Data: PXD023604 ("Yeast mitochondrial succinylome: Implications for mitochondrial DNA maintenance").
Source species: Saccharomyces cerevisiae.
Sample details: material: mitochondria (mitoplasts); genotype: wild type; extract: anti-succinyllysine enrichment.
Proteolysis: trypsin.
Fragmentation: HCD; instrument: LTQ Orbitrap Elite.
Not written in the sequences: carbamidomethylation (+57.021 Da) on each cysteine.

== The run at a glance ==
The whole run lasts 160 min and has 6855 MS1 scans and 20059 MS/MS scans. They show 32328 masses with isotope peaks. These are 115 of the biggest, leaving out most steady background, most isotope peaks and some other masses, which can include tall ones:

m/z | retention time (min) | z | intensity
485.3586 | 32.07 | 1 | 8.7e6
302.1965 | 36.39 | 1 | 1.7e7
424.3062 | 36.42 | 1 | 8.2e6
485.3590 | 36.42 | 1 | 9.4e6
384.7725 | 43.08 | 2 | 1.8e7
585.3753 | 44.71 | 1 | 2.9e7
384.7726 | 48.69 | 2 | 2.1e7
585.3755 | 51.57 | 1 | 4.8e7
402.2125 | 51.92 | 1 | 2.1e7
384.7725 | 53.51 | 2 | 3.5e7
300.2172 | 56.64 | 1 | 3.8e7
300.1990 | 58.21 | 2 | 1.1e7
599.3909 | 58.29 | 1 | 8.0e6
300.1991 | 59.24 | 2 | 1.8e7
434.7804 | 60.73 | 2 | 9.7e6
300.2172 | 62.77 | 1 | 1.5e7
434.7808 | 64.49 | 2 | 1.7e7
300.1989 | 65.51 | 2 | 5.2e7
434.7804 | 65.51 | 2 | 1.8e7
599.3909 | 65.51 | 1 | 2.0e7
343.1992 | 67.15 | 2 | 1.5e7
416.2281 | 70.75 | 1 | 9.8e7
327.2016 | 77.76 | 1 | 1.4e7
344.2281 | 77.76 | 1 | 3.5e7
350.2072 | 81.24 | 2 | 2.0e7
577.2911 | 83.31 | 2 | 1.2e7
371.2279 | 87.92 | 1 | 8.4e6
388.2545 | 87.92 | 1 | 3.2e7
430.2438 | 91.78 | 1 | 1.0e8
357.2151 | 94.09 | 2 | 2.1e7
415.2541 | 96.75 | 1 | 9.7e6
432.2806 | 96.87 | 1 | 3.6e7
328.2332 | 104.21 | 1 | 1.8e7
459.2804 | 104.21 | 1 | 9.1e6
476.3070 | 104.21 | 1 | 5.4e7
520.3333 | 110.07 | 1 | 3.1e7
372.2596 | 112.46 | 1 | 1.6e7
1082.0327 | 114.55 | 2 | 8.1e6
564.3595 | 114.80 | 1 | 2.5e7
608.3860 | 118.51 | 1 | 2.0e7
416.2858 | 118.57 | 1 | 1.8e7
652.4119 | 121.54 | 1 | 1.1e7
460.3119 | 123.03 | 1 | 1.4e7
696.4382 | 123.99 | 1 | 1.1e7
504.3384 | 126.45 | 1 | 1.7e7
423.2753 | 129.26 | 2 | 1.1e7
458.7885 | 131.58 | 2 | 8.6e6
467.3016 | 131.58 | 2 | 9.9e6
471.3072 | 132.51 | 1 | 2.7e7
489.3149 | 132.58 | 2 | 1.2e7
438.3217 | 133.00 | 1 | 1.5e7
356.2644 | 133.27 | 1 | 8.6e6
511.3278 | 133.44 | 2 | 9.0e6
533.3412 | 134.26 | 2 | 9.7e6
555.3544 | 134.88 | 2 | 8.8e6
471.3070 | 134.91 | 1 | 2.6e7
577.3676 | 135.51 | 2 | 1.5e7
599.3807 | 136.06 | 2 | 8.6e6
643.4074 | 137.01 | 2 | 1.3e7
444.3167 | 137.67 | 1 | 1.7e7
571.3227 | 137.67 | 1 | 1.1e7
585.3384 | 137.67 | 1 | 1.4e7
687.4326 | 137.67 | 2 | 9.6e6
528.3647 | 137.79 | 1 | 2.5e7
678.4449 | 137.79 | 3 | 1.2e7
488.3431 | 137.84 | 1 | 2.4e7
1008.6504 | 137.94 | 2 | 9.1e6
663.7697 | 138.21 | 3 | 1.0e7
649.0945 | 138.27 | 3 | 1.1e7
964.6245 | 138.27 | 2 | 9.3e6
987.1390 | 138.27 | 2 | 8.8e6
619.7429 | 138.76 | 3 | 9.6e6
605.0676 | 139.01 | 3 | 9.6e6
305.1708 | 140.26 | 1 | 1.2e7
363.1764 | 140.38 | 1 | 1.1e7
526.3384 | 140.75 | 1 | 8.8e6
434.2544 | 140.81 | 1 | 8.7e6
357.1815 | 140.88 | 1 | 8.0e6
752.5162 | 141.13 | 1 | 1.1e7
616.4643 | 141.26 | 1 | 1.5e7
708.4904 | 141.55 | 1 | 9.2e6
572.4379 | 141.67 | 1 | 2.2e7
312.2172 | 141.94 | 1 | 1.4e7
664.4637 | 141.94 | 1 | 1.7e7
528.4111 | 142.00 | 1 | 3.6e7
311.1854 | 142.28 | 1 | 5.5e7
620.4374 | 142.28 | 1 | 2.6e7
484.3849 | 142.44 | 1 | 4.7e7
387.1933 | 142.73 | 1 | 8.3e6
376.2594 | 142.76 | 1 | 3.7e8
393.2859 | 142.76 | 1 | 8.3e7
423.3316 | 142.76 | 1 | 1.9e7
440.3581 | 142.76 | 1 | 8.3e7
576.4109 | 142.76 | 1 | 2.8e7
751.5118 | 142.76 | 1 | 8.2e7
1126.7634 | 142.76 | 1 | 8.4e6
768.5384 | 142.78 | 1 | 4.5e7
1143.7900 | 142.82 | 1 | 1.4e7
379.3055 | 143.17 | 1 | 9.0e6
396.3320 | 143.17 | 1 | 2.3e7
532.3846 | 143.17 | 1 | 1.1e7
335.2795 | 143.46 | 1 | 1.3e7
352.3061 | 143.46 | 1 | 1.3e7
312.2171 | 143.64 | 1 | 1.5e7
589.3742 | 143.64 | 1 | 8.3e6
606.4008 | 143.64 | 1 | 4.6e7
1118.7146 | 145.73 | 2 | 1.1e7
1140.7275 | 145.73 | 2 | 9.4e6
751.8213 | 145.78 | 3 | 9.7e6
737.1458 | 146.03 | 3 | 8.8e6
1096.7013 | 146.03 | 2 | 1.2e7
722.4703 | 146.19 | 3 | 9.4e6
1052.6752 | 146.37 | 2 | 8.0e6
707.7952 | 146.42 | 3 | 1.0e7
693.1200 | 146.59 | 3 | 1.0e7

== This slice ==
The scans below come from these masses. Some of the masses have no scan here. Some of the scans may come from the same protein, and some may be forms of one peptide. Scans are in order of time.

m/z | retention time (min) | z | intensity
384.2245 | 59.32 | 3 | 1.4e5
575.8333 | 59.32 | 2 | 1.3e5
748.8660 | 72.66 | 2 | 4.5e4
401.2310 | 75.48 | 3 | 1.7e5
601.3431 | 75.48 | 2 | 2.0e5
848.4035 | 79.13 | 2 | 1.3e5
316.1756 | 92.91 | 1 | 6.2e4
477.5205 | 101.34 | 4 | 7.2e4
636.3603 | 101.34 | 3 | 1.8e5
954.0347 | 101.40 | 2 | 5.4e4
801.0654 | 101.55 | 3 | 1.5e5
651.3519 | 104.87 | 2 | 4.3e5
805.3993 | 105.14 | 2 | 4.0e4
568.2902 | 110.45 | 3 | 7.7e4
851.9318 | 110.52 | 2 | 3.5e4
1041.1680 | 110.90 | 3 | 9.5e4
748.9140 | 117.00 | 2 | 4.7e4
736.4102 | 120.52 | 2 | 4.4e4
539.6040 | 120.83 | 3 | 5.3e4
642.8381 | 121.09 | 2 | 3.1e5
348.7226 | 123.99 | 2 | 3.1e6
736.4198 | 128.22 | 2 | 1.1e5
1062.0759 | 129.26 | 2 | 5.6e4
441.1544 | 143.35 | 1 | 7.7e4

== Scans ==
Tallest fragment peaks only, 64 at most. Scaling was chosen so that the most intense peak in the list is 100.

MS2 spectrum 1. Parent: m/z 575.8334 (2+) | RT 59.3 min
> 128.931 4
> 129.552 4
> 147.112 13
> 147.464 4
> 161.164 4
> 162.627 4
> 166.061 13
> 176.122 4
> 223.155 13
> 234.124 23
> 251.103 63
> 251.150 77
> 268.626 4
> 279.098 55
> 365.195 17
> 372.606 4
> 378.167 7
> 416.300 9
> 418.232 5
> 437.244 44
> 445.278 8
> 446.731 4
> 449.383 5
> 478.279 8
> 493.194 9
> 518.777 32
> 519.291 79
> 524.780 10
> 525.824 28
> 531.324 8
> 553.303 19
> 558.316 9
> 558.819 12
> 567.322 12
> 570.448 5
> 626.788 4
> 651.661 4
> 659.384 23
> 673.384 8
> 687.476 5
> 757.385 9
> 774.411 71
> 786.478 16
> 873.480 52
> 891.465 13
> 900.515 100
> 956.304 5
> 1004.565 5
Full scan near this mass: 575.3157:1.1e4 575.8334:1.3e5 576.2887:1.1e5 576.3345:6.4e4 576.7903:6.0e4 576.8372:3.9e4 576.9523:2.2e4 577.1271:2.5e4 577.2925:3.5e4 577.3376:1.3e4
What each peak is: 147.112 y1 +K, 445.278 y4 +QGI, 673.384 y5 +K[Succinyl], 786.478 y6 +I, 900.515 y7 +N, 519.291 y8^2 +H, 251.150 b2 +LH, 365.195 b3 +N, 478.279 b4 +I, 891.465 b7 +K[Succinyl]QG, 1004.565 b8 +I, 223.155 a2, 567.322 precursor-NH3^2
Potential peptides:
* LHNIK[Succinyl]QGIK | high
From: Mitochondrial outer membrane protein OM45 (OM45, P16547)

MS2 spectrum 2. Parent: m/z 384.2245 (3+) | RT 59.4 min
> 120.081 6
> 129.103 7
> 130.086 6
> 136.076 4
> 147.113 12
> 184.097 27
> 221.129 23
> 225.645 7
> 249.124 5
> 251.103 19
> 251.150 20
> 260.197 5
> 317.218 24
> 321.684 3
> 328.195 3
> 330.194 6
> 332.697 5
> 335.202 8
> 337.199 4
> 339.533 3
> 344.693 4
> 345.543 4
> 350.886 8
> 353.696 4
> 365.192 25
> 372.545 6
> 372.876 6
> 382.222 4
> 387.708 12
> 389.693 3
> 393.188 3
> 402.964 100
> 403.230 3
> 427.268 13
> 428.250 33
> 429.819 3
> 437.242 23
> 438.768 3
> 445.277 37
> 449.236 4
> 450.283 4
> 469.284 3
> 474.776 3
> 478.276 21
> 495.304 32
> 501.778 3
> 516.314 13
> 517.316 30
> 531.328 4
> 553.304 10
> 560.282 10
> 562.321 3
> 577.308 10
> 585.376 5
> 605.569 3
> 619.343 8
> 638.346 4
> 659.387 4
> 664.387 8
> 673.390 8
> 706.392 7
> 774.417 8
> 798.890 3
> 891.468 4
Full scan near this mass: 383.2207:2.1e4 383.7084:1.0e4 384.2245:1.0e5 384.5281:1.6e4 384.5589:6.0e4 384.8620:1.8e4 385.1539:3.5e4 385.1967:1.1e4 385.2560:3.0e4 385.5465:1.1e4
The same neutral mass as scan 1, in a different charge state and at about the same time. The peaks in common include that scan's b2, b3, b4, b7, y1, y4 and y5.
What each peak is: 147.113 y1 +K, 260.197 y2 +I, 317.218 y3 +G, 445.277 y4 +Q, 673.390 y5 +K[Succinyl], 337.199 y5^2, 251.150 b2 +LH, 365.192 b3 +N, 478.276 b4 +I, 706.392 b5 +K[Succinyl], 353.696 b5^2, 891.468 b7 +QG, 129.103 y1-H2O, 130.086 y1-NH3, 427.268 y4-H2O, 428.250 y4-NH3, 344.693 b5-H2O^2, 450.283 a4
Potential peptides:
* LHNIK[Succinyl]QGIK | high
From: Mitochondrial outer membrane protein OM45 (OM45, P16547)

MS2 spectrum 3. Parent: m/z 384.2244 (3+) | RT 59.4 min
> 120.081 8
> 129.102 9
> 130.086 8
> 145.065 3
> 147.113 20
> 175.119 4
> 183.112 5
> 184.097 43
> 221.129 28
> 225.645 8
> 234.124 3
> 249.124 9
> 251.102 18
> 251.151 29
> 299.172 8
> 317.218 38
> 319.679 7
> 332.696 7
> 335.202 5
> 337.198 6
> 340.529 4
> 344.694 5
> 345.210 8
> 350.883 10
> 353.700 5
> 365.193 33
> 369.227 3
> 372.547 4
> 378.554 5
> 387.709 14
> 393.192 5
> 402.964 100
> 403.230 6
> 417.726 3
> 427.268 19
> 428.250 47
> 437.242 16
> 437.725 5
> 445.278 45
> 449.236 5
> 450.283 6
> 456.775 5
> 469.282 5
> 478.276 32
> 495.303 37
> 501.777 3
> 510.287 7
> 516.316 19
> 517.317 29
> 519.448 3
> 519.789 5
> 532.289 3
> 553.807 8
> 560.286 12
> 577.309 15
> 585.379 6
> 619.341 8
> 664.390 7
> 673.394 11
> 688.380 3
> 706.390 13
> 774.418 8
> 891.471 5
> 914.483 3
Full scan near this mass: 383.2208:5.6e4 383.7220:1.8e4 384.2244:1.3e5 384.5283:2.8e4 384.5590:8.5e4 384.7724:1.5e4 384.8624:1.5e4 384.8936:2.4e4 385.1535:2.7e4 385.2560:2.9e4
The same precursor as scan 2 and at about the same time. Recurring here: that scan's b5, b5^2, b7, y1, y3, y4, y5 and y5^2.
What each peak is: 147.113 y1 +K, 317.218 y3 +GI, 445.278 y4 +Q, 673.394 y5 +K[Succinyl], 337.198 y5^2, 251.151 b2 +LH, 365.193 b3 +N, 478.276 b4 +I, 706.390 b5 +K[Succinyl], 353.700 b5^2, 417.726 b6^2 +Q, 891.471 b7 +G, 129.102 y1-H2O, 130.086 y1-NH3, 427.268 y4-H2O, 428.250 y4-NH3, 688.380 b5-H2O, 344.694 b5-H2O^2, 437.725 b7-NH3^2, 450.283 a4, 378.554 precursor-NH3^3, 299.172 int QGI
Potential peptides:
* LHNIK[Succinyl]QGIK | high
From: Mitochondrial outer membrane protein OM45 (OM45, P16547)

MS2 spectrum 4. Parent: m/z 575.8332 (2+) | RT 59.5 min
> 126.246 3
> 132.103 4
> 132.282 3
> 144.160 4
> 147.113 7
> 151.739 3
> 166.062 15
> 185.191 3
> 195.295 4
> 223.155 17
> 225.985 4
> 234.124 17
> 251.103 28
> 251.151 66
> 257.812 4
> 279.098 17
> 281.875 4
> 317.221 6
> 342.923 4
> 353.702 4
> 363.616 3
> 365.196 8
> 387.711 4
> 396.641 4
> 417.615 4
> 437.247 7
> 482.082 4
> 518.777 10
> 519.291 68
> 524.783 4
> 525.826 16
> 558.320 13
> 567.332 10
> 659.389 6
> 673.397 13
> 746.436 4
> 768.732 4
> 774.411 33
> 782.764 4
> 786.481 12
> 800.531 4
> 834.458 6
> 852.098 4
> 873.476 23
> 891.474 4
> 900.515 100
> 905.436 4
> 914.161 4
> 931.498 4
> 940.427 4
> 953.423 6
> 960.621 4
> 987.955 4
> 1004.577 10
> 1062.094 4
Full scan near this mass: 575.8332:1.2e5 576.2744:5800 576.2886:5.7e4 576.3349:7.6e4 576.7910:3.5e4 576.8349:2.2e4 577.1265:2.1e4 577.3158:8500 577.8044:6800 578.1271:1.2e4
The same neutral mass as scan 2, at another charge and at about the same time. The peaks in common include scan 2's b2, b3, b5^2, b7, y1, y3 and y5.
What each peak is: 147.113 y1 +K, 317.221 y3 +GI, 673.397 y5 +K[Succinyl]Q, 786.481 y6 +I, 900.515 y7 +N, 519.291 y8^2 +H, 251.151 b2 +LH, 365.196 b3 +N, 353.702 b5^2 +IK[Succinyl], 834.458 b6 +Q, 891.474 b7 +G, 1004.577 b8 +I, 873.476 b7-H2O, 223.155 a2, 567.332 precursor-NH3^2
Potential peptides:
* LHNIK[Succinyl]QGIK | high
From: Mitochondrial outer membrane protein OM45 (OM45, P16547)

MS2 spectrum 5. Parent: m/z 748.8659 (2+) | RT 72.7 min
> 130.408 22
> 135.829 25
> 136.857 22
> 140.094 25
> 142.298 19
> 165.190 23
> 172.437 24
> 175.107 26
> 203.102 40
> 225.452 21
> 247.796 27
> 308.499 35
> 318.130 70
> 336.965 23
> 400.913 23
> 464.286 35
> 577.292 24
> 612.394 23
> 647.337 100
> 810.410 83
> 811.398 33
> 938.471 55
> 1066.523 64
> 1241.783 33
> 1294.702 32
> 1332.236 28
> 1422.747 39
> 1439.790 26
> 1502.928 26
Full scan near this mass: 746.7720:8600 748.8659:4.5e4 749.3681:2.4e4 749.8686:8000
What each peak is: 647.337 y5, 810.410 y6 +Y, 938.471 y7 +Q, 1066.523 y8 +Q, 203.102 b2 +TT, 318.130 b3 +D, 175.107 a2
Potential peptides:
* TTDLQQYGNK[Succinyl]TK | medium
* TTDLQQYGNKTK[Succinyl] | very low
The doubt is over which residue is modified.
From: Uncharacterized mitochondrial membrane protein FMP10 (FMP10, P40098)

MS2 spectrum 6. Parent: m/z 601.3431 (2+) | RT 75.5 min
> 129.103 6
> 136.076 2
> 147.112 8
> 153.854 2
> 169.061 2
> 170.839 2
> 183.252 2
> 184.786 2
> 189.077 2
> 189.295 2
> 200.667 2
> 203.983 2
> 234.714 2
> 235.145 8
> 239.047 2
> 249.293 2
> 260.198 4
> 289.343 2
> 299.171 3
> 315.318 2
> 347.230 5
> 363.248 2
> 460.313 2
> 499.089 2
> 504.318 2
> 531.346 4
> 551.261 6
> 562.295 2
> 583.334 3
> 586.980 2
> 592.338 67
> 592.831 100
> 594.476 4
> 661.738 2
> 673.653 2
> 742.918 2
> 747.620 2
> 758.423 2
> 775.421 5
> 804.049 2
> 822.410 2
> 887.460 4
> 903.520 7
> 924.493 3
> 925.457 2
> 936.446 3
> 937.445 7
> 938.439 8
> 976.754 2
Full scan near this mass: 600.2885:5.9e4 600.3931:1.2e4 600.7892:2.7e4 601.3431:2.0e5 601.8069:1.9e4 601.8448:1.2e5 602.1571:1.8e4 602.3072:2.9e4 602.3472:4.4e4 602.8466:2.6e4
What each peak is: 147.112 y1 +K, 260.198 y2 +L, 347.230 y3 +S, 460.313 y4 +L, 531.346 y5 +A, 775.421 y7 +ED, 903.520 y8 +K, 299.171 b3 +QGI, 129.103 y1-H2O, 169.061 b2-NH3, 924.493 b9-H2O, 925.457 b9-NH3, 592.338 precursor-H2O^2, 592.831 precursor-NH3^2
Potential peptides:
* QGIKEDALSLK | high
From: Mitochondrial outer membrane protein OM45 (OM45, P16547)

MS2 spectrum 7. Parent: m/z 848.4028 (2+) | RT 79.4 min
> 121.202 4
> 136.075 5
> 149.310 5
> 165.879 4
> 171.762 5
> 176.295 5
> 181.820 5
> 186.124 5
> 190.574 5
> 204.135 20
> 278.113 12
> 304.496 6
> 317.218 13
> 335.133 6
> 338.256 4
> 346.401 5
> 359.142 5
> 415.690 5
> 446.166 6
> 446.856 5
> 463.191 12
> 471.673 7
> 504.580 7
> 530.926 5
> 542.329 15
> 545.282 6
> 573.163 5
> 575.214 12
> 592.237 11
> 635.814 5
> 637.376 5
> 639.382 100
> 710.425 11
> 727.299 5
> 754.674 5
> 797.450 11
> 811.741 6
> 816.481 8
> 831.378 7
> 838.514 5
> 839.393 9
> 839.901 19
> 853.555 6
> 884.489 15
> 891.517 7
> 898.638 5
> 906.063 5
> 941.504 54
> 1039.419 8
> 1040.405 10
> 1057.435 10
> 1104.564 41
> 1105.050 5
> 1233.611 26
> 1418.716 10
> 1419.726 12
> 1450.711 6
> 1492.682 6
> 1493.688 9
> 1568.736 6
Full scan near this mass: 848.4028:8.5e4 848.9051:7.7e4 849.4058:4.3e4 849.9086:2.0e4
What each peak is: 204.135 y2 +GK, 317.218 y3 +L, 542.329 y5 +PQ, 639.382 y6 +P, 710.425 y7 +A, 797.450 y8 +S, 884.489 y9 +S, 941.504 y10 +G, 1104.564 y11 +Y, 1233.611 y12 +E, 278.113 b2 +YN, 335.133 b3 +G, 463.191 b4 +Q, 592.237 b5 +E, 1057.435 b10, 1492.682 b14, 186.124 y2-H2O, 446.166 b4-NH3, 575.214 b5-NH3, 1039.419 b10-H2O, 1040.405 b10-NH3, 839.393 precursor-H2O^2, 839.901 precursor-NH3^2, 136.075 imm(Y), 1493.688 b14 13C
Potential peptides:
* YNGQEYGSSAPPQLGK | high
From: Mitochondrial outer membrane protein OM45 (OM45, P16547)

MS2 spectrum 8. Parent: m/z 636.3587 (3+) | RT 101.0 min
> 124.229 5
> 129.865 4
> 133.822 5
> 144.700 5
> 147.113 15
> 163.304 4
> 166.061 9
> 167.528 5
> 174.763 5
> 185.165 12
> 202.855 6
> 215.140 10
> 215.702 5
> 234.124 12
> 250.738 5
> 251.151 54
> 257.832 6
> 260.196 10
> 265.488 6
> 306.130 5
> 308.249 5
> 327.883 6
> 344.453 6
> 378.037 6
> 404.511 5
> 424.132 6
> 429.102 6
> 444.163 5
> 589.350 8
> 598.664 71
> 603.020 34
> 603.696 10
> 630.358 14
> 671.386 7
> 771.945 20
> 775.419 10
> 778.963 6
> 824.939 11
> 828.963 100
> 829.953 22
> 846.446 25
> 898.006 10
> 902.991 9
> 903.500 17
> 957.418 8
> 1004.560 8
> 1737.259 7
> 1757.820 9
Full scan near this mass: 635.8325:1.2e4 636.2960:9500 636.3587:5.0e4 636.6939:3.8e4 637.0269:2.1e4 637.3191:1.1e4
Relative to scan 1, the neutral mass is about 756.40 Da heavier. Shared peaks include scan 1's b2, b8 and y1.
What each peak is: 147.113 y1 +K, 260.196 y2 +L, 775.419 y7, 903.500 y8 +K, 771.945 y13^2, 828.963 y14^2 +N, 598.664 y15^3 +H, 251.151 b2 +LH, 1004.560 b8, 630.358 precursor-H2O^3
Potential peptides:
* LHNIK[Succinyl]QGIKEDALSLK | low
* LHNIKQGIK[Succinyl]EDALSLK | very low
The doubt is over which residue is modified.
From: Mitochondrial outer membrane protein OM45 (OM45, P16547)

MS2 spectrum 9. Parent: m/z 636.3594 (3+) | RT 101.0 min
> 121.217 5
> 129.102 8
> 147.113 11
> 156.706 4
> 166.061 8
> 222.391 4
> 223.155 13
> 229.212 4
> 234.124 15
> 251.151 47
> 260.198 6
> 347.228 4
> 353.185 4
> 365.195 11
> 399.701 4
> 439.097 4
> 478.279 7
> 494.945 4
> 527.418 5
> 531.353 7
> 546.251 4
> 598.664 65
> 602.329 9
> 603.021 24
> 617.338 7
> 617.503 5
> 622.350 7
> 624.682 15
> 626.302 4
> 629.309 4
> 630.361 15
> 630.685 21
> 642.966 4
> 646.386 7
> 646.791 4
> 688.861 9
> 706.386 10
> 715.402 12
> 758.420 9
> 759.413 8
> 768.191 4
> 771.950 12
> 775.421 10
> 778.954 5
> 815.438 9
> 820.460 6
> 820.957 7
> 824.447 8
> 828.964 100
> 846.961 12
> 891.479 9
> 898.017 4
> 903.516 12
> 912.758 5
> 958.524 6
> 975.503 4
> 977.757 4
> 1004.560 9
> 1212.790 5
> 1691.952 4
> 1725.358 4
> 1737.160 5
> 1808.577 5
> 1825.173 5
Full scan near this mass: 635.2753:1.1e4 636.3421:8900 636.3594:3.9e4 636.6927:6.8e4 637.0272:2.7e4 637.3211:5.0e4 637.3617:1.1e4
Compared with scan 1, this peptide measures about 756.40 Da heavier. The peaks in common include that scan's b2, b3, b4, b7, b8 and y1.
What each peak is: 147.113 y1 +K, 260.198 y2 +L, 347.228 y3 +S, 531.353 y5 +AL, 646.386 y6 +D, 775.421 y7 +E, 903.516 y8 +K, 715.402 y12^2, 771.950 y13^2 +I, 828.964 y14^2 +N, 598.664 y15^3 +H, 251.151 b2 +LH, 365.195 b3 +N, 478.279 b4 +I, 706.386 b5 +K[Succinyl], 891.479 b7 +QG, 1004.560 b8 +I, 688.861 b11^2 +KED, 824.447 b14^2 +ALS, 129.102 y1-H2O, 820.460 y14-NH3^2, 622.350 b10-H2O^2, 815.438 b14-H2O^2, 223.155 a2, 630.361 precursor-H2O^3, 630.685 precursor-NH3^3, 820.957 y14-NH3^2 13C
Potential peptides:
* LHNIK[Succinyl]QGIKEDALSLK | high
From: Mitochondrial outer membrane protein OM45 (OM45, P16547)

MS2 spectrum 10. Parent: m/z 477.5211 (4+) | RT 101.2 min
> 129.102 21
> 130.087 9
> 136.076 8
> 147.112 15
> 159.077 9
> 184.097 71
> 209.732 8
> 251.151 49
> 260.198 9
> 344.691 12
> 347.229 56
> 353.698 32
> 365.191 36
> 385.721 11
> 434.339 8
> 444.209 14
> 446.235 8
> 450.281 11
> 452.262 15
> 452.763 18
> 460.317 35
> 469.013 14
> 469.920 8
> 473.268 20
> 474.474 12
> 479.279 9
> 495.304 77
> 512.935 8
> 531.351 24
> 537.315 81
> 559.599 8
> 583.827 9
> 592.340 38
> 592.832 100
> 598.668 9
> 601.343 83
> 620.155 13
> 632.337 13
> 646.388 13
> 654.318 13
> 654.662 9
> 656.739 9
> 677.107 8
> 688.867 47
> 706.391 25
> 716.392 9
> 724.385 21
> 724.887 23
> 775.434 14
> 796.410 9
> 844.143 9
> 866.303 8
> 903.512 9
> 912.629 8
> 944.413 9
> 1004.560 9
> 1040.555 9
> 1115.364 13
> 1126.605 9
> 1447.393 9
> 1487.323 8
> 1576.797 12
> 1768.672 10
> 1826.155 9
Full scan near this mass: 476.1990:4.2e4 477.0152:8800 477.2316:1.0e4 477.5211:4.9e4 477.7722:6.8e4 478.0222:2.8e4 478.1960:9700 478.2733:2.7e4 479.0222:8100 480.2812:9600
The same neutral mass as scan 9, at another charge and at about the same time. Recurring here: scan 9's y1, y2, y3, y5, y6, y7, y8 and y15^3.
What each peak is: 147.112 y1 +K, 260.198 y2 +L, 347.229 y3 +S, 460.317 y4 +L, 531.351 y5 +A, 646.388 y6 +D, 775.434 y7 +E, 903.512 y8 +K, 452.262 y8^2, 537.315 y10^2 +GI, 601.343 y11^2 +Q, 598.668 y15^3, 251.151 b2 +LH, 365.191 b3 +N, 706.391 b5 +IK[Succinyl], 353.698 b5^2, 446.235 b7^2 +QG, 1004.560 b8 +I, 688.867 b11^2 +KED, 724.385 b12^2 +A, 129.102 y1-H2O, 130.087 y1-NH3, 592.340 y11-H2O^2, 592.832 y11-NH3^2, 344.691 b5-H2O^2, 473.268 precursor-NH3^4, 444.209 int KEDA, 724.887 b12^2 13C
Potential peptides:
* LHNIK[Succinyl]QGIKEDALSLK | high
From: Mitochondrial outer membrane protein OM45 (OM45, P16547)

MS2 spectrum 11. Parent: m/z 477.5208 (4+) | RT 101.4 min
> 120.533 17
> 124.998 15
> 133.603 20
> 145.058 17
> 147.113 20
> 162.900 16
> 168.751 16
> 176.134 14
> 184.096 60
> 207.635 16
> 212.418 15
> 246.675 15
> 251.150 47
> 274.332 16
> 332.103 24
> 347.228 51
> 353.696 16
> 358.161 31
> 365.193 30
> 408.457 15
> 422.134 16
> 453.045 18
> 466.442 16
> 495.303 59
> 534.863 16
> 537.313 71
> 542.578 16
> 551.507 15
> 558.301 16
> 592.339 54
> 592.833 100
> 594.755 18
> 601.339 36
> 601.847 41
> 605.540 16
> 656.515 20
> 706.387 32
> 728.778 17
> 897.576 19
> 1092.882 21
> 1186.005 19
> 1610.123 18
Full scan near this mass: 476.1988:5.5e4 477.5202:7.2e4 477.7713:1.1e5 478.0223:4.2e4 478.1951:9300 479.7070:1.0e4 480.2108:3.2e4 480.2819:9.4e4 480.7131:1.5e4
Same precursor as scan 10 and at about the same time. Shared peaks include that scan's b2, b3, b5, b5^2, y1, y3, y10^2 and y11^2.
What each peak is: 147.113 y1 +K, 347.228 y3 +SL, 537.313 y10^2, 601.339 y11^2 +Q, 251.150 b2 +LH, 365.193 b3 +N, 706.387 b5 +IK[Succinyl], 353.696 b5^2, 592.339 y11-H2O^2, 592.833 y11-NH3^2
Potential peptides:
* LHNIK[Succinyl]QGIKEDALSLK | fairly high
From: Mitochondrial outer membrane protein OM45 (OM45, P16547)

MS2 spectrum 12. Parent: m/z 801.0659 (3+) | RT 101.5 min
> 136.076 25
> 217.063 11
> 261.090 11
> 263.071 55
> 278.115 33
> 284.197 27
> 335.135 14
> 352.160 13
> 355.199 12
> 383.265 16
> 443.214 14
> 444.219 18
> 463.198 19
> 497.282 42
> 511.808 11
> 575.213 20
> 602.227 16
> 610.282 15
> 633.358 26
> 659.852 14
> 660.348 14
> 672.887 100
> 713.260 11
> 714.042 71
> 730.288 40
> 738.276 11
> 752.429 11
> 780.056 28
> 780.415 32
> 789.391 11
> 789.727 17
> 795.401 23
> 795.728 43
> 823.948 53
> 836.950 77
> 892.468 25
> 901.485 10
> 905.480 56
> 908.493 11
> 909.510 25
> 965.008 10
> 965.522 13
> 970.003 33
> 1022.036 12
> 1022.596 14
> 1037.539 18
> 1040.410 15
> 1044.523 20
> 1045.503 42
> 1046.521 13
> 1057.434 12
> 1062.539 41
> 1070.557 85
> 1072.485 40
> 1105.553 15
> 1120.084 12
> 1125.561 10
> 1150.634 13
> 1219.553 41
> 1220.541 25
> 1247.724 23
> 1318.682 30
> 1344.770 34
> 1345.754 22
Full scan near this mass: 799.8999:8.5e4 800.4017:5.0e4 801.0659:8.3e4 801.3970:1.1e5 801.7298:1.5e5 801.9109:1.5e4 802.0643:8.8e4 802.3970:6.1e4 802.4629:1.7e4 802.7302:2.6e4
What each peak is: 909.510 y7, 1022.596 y8 +L, 511.808 y8^2, 1247.724 y10 +PQ, 1344.770 y11 +P, 672.887 y11^2, 823.948 y15^2, 905.480 y16^2 +Y, 970.003 y17^2 +E, 1062.539 y19^2 +GQ, 278.115 b2 +YN, 335.135 b3 +G, 463.198 b4 +Q, 1057.434 b10, 261.090 b2-NH3, 575.213 b5-NH3, 738.276 b6-NH3, 1040.410 b10-NH3, 795.401 precursor-NH3^3, 136.076 imm(Y)
Potential peptides:
* YNGQEYGSSAPPQLGK[Succinyl]LHNIK | very low
* YNGQEYGSSAPPQLGKLHNIK[Succinyl] | very low
The doubt is over which residue is modified.
From: Mitochondrial outer membrane protein OM45 (OM45, P16547), if the peptide is right

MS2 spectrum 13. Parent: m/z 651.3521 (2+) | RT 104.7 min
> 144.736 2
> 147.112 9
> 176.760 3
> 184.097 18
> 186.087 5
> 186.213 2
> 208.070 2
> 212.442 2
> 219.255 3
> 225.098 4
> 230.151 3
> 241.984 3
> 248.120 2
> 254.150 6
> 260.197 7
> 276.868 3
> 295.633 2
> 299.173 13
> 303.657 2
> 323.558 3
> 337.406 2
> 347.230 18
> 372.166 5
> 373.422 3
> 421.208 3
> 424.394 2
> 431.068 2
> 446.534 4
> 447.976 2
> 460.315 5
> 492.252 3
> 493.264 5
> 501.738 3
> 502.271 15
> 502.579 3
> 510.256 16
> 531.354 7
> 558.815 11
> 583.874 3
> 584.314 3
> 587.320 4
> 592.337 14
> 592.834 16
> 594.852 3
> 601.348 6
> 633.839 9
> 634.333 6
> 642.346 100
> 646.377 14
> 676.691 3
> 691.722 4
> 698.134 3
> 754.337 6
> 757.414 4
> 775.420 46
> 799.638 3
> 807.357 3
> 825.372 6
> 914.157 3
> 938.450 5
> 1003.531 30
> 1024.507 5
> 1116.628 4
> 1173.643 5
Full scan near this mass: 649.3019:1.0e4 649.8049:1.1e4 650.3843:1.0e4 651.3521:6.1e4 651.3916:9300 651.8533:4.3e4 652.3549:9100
Against scan 6, the neutral mass is about 100.02 Da heavier. Recurring here: scan 6's b3, y1, y2, y3, y4, y5 and y7. Moved by the same mass: that scan's y8 to 1003.531.
What each peak is: 147.112 y1 +K, 260.197 y2 +L, 347.230 y3 +S, 460.315 y4 +L, 531.354 y5 +A, 646.377 y6 +D, 775.420 y7 +E, 1003.531 y8 +K[Succinyl], 502.271 y8^2, 1116.628 y9 +I, 558.815 y9^2, 1173.643 y10 +G, 587.320 y10^2, 186.087 b2 +QG, 299.173 b3 +I, 757.414 y7-H2O, 493.264 y8-H2O^2, 510.256 b4-NH3, 754.337 b6-NH3, 825.372 b7-NH3, 938.450 b8-NH3, 1024.507 b9-H2O, 642.346 precursor-H2O^2
Potential peptides:
* QGIK[Succinyl]EDALSLK | high
From: Mitochondrial outer membrane protein OM45 (OM45, P16547)

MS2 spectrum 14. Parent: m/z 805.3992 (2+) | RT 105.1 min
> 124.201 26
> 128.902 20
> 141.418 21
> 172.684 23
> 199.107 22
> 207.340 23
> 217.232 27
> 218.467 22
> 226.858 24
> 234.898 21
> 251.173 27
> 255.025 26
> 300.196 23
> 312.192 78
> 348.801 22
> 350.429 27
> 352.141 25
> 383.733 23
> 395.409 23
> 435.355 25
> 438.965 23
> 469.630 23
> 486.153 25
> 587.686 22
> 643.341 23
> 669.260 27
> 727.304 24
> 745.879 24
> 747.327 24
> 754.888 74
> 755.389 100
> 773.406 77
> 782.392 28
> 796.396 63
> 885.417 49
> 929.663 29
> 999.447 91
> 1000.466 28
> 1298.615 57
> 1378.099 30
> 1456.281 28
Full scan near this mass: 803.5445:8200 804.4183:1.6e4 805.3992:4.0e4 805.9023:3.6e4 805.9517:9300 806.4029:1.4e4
What each peak is: 885.417 y7, 999.447 y8 +N, 1298.615 y10 +AK[Succinyl], 754.888 y12^2 +PL, 199.107 b2 +TP, 312.192 b3 +L, 745.879 y12-H2O^2, 773.406 precursor-CH4SO^2, 796.396 precursor-H2O^2, 755.389 y12^2 13C
Potential peptides:
* TPLAK[Succinyl]NDFM[Oxidation]TSLR | fairly high
From: NAD-dependent malic enzyme, mitochondrial (MAE1, P36013)

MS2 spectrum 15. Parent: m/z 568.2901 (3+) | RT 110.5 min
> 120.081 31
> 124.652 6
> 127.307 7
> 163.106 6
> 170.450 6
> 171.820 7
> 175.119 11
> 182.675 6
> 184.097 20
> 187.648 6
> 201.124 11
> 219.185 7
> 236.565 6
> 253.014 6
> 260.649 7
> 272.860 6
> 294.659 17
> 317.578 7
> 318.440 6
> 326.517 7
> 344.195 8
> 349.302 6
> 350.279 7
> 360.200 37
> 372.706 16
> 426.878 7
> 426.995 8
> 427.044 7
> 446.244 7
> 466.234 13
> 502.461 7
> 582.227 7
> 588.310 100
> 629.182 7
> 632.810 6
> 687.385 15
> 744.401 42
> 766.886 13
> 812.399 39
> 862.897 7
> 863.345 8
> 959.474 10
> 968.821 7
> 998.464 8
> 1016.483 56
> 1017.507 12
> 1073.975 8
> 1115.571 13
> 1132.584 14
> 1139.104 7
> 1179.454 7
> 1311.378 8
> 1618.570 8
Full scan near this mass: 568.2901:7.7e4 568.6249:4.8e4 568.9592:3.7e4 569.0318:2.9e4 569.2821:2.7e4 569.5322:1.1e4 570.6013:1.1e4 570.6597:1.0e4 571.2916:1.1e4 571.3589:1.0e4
What each peak is: 175.119 y1 +R, 360.200 y3 +NA, 588.310 y4 +K[Succinyl], 294.659 y4^2, 687.385 y5 +V, 344.195 y5^2, 744.401 y6 +G, 372.706 y6^2, 446.244 y7^2 +F, 766.886 y12^2, 812.399 b7, 959.474 b8 +F, 1016.483 b9 +G, 1115.571 b10 +V, 632.810 y10-H2O^2, 998.464 b9-H2O, 120.081 imm(F)
Potential peptides:
* AVLHFEDFGVK[Succinyl]NAR | fairly high
From: NAD-dependent malic enzyme, mitochondrial (MAE1, P36013)

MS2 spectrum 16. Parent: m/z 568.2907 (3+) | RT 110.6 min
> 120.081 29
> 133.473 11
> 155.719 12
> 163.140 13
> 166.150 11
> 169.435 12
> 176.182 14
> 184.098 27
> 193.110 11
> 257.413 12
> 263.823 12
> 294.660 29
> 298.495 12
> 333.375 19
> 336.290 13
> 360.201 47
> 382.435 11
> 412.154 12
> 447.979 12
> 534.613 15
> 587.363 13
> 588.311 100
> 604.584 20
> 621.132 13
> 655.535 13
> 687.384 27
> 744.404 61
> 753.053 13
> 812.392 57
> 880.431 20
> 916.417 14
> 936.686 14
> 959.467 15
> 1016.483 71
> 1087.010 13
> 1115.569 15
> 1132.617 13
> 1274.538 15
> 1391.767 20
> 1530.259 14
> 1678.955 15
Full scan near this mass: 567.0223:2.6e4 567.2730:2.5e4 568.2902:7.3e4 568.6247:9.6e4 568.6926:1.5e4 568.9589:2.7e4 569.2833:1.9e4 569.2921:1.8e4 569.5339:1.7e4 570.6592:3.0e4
What each peak is: 360.201 y3 +NAR, 588.311 y4 +K[Succinyl], 294.660 y4^2, 687.384 y5 +V, 744.404 y6 +G, 812.392 b7, 959.467 b8 +F, 1016.483 b9 +G, 1115.569 b10 +V, 120.081 imm(F)
Potential peptides:
* AVLHFEDFGVK[Succinyl]NAR | low
From: NAD-dependent malic enzyme, mitochondrial (MAE1, P36013), if the peptide is right

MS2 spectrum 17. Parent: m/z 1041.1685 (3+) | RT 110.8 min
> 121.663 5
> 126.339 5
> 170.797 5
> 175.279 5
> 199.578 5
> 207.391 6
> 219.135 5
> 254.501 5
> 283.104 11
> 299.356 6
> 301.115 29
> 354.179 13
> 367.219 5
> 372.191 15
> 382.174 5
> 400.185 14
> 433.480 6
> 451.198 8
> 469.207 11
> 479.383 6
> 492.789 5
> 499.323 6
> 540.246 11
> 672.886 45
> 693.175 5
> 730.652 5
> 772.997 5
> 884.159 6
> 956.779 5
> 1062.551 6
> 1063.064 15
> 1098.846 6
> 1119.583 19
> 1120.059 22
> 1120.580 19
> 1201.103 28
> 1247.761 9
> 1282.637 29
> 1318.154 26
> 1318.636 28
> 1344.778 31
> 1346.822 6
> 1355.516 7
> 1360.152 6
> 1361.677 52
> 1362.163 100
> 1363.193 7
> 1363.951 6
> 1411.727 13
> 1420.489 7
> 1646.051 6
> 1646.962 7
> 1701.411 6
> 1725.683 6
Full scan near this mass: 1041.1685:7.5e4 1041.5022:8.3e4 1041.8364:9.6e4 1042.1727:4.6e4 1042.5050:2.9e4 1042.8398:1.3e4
What each peak is: 1344.778 y11, 672.886 y11^2, 1062.551 y19^2, 1119.583 y20^2 +N, 1201.103 y21^2 +Y, 1282.637 y22^2 +Y, 1318.154 y23^2 +A, 1361.677 y24^2 +S, 301.115 b3 +EGN, 400.185 b4 +V, 283.104 b3-H2O, 382.174 b4-H2O, 469.207 b5-H2O, 540.246 b6-H2O, 372.191 a4
Potential peptides:
* EGNVSAYYNGQEYGSSAPPQLGK[Succinyl]LHNIK | low
* EGNVSAYYNGQEYGSSAPPQLGKLHNIK[Succinyl] | very low
The doubt is over which residue is modified.
From: Mitochondrial outer membrane protein OM45 (OM45, P16547)

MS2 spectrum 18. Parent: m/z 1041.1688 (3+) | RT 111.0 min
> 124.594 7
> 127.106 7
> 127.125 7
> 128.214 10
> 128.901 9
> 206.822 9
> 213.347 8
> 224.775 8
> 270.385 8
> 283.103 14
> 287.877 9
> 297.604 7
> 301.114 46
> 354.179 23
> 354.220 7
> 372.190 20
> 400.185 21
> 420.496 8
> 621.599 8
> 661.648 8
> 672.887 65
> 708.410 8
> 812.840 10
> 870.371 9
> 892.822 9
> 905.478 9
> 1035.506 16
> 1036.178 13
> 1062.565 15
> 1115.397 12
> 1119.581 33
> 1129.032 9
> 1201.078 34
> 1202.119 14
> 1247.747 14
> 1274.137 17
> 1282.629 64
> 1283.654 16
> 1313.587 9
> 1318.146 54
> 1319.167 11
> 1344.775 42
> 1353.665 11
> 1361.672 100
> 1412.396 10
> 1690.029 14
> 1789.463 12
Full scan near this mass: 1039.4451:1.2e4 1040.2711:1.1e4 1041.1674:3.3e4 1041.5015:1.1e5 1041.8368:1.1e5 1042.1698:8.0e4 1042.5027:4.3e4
What each peak is: 1344.775 y11, 672.887 y11^2, 708.410 y12^2 +A, 905.478 y16^2, 1119.581 y20^2, 1201.078 y21^2 +Y, 1282.629 y22^2 +Y, 1318.146 y23^2 +A, 1361.672 y24^2 +S, 301.114 b3 +EGN, 400.185 b4 +V, 283.103 b3-H2O, 372.190 a4, 1035.506 precursor-NH3^3
Potential peptides:
* EGNVSAYYNGQEYGSSAPPQLGKLHNIK[Succinyl] | low
* EGNVSAYYNGQEYGSSAPPQLGK[Succinyl]LHNIK | very low
The doubt is over which residue is modified.
From: Mitochondrial outer membrane protein OM45 (OM45, P16547)

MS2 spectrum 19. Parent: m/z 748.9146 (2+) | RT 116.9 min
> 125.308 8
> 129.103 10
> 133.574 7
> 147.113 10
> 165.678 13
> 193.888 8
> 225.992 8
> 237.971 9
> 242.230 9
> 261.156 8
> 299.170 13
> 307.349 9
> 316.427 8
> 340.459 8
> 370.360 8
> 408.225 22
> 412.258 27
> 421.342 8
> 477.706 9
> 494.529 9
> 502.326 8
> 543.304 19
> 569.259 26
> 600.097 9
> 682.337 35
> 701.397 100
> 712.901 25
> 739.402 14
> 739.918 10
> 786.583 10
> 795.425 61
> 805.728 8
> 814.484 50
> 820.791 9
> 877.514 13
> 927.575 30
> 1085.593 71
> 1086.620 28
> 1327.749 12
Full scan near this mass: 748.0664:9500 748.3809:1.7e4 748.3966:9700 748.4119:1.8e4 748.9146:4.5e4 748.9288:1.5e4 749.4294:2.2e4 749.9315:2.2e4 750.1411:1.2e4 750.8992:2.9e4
What each peak is: none made
Potential peptides: no peptide assigned

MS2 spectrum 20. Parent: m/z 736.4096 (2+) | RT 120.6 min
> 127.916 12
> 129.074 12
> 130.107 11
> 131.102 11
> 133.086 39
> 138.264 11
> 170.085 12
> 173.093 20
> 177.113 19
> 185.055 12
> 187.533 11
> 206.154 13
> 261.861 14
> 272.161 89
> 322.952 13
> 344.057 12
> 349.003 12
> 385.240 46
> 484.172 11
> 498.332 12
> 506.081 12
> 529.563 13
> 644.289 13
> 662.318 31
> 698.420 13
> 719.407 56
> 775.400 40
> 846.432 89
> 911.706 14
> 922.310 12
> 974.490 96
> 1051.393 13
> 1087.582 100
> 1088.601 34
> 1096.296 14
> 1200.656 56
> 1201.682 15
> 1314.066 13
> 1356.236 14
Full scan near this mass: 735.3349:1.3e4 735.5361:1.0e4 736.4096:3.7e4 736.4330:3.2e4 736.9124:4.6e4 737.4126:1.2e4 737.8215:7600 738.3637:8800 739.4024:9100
What each peak is: 662.318 y6, 775.400 y7 +L, 846.432 y8 +A, 974.490 y9 +Q, 1087.582 y10 +L, 1200.656 y11 +I, 173.093 b2 +TA, 272.161 b3 +V, 385.240 b4 +I, 498.332 b5 +L, 644.289 y6-H2O
Potential peptides:
* TAVILQALEEGTAR | high
From: NAD-dependent malic enzyme, mitochondrial (MAE1, P36013)

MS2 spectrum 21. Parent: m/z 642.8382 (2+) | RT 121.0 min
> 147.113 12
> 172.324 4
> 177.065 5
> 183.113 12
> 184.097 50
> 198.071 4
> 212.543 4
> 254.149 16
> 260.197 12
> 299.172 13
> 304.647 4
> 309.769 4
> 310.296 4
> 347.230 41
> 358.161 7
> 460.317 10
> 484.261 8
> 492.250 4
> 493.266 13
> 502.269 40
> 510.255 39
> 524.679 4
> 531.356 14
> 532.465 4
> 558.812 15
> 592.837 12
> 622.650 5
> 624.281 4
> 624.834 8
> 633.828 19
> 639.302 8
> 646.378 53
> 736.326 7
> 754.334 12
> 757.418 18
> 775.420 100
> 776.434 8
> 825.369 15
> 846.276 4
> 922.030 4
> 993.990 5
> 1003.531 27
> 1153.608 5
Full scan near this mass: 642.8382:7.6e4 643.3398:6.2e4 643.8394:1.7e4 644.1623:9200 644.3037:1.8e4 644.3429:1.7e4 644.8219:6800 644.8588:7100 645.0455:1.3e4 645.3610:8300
Against scan 13, this peptide measures about 17.03 Da lighter. Shared peaks include scan 13's y3, y4, y5, y6, y7, y8, y8^2 and y9^2.
What each peak is: 147.113 y1 +K, 260.197 y2 +L, 347.230 y3 +S, 460.317 y4 +L, 531.356 y5 +A, 646.378 y6 +D, 775.420 y7 +E, 1003.531 y8 +K[Succinyl], 502.269 y8^2, 558.812 y9^2 +I, 510.255 b4, 639.302 b5 +E, 754.334 b6 +D, 825.369 b7 +A, 757.418 y7-H2O, 493.266 y8-H2O^2, 492.250 b4-H2O, 254.149 a3, 633.828 precursor-H2O^2, 358.161 int K[Succinyl]E
Potential peptides:
* [Gln->pyro-Glu]-QGIK[Succinyl]EDALSLK | high
From: Mitochondrial outer membrane protein OM45 (OM45, P16547)

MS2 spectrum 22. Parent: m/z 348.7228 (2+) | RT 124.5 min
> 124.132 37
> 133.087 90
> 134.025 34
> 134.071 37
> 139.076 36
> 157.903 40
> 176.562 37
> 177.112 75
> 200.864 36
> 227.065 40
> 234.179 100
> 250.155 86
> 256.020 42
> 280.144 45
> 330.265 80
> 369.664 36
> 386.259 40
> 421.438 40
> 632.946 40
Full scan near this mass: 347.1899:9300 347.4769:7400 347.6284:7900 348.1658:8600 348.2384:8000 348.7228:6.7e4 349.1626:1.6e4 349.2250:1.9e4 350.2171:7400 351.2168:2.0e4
What each peak is: none made
Potential peptides: no peptide assigned

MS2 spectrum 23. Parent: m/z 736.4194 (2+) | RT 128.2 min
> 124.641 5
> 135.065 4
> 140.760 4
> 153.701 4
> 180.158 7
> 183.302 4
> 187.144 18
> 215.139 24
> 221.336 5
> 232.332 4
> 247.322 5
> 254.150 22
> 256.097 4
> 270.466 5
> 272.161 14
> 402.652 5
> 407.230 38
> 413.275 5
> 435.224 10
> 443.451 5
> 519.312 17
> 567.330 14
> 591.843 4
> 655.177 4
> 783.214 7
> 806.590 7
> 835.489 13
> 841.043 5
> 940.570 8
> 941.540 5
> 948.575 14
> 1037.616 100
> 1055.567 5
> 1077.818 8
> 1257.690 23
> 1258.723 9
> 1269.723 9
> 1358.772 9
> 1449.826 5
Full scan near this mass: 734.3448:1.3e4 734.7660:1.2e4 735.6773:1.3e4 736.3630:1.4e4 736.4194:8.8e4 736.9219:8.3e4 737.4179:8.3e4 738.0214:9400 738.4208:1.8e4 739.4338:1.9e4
What each peak is: 567.330 y6, 940.570 y9 +FLI, 1037.616 y10 +P, 519.312 y10^2, 1257.690 y12 +GY, 1358.772 y13 +T, 215.139 b2 +LT, 272.161 b3 +G, 435.224 b4 +Y, 1269.723 b12, 254.150 b3-H2O, 187.144 a2, 407.230 a4
Potential peptides:
* LTGYPFLIHGGILA | high
From: Uncharacterized mitochondrial membrane protein FMP10 (FMP10, P40098)

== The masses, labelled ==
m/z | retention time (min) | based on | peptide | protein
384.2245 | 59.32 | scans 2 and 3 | LHNIK[Succinyl]QGIK | OM45
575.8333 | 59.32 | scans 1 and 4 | LHNIK[Succinyl]QGIK | OM45
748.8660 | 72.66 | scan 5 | TTDLQQYGNK[Succinyl]TK (site uncertain) | FMP10
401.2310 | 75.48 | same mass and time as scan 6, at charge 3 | QGIKEDALSLK | OM45
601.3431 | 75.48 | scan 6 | QGIKEDALSLK | OM45
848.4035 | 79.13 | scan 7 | YNGQEYGSSAPPQLGK | OM45
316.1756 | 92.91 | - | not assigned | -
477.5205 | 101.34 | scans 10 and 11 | LHNIK[Succinyl]QGIKEDALSLK | OM45
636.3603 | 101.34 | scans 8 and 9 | LHNIK[Succinyl]QGIKEDALSLK | OM45
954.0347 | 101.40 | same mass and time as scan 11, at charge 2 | LHNIK[Succinyl]QGIKEDALSLK | OM45
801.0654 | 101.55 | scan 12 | YNGQEYGSSAPPQLGK[Succinyl]LHNIK (only a guess) | OM45, if the peptide is right
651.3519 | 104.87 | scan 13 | QGIK[Succinyl]EDALSLK | OM45
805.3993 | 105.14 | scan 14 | TPLAK[Succinyl]NDFM[Oxidation]TSLR | MAE1
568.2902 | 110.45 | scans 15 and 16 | AVLHFEDFGVK[Succinyl]NAR | MAE1
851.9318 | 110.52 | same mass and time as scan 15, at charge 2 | AVLHFEDFGVK[Succinyl]NAR | MAE1
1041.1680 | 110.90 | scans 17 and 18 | EGNVSAYYNGQEYGSSAPPQLGKLHNIK[Succinyl] (site uncertain) | OM45
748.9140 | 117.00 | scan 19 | not assigned | -
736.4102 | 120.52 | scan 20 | TAVILQALEEGTAR | MAE1
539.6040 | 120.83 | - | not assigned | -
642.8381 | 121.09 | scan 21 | [Gln->pyro-Glu]-QGIK[Succinyl]EDALSLK | OM45
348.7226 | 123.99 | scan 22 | likely a PEG-type polymer or detergent, in a series 44.026 Da apart in neutral mass | -
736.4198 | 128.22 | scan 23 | LTGYPFLIHGGILA | FMP10
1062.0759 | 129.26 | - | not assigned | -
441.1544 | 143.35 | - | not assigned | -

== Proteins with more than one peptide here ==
- Scans 1, 2, 3, 4, 6, 7, 8, 9, 10, 11, 13, 17, 18 and 21: 5 peptides of Mitochondrial outer membrane protein OM45 (OM45, P16547). These scans cover residues 33-71 of its 393 residues. Scan 12 may belong here too.
- Scans 5 and 23: 2 peptides of Uncharacterized mitochondrial membrane protein FMP10 (FMP10, P40098). These scans cover residues 143-156 and 201-212 of its 244 residues.
- Scans 14, 15 and 20: 3 peptides of NAD-dependent malic enzyme, mitochondrial (MAE1, P36013). These scans cover residues 152-164, 325-338 and 602-615 of its 669 residues. Scan 16 may belong here too.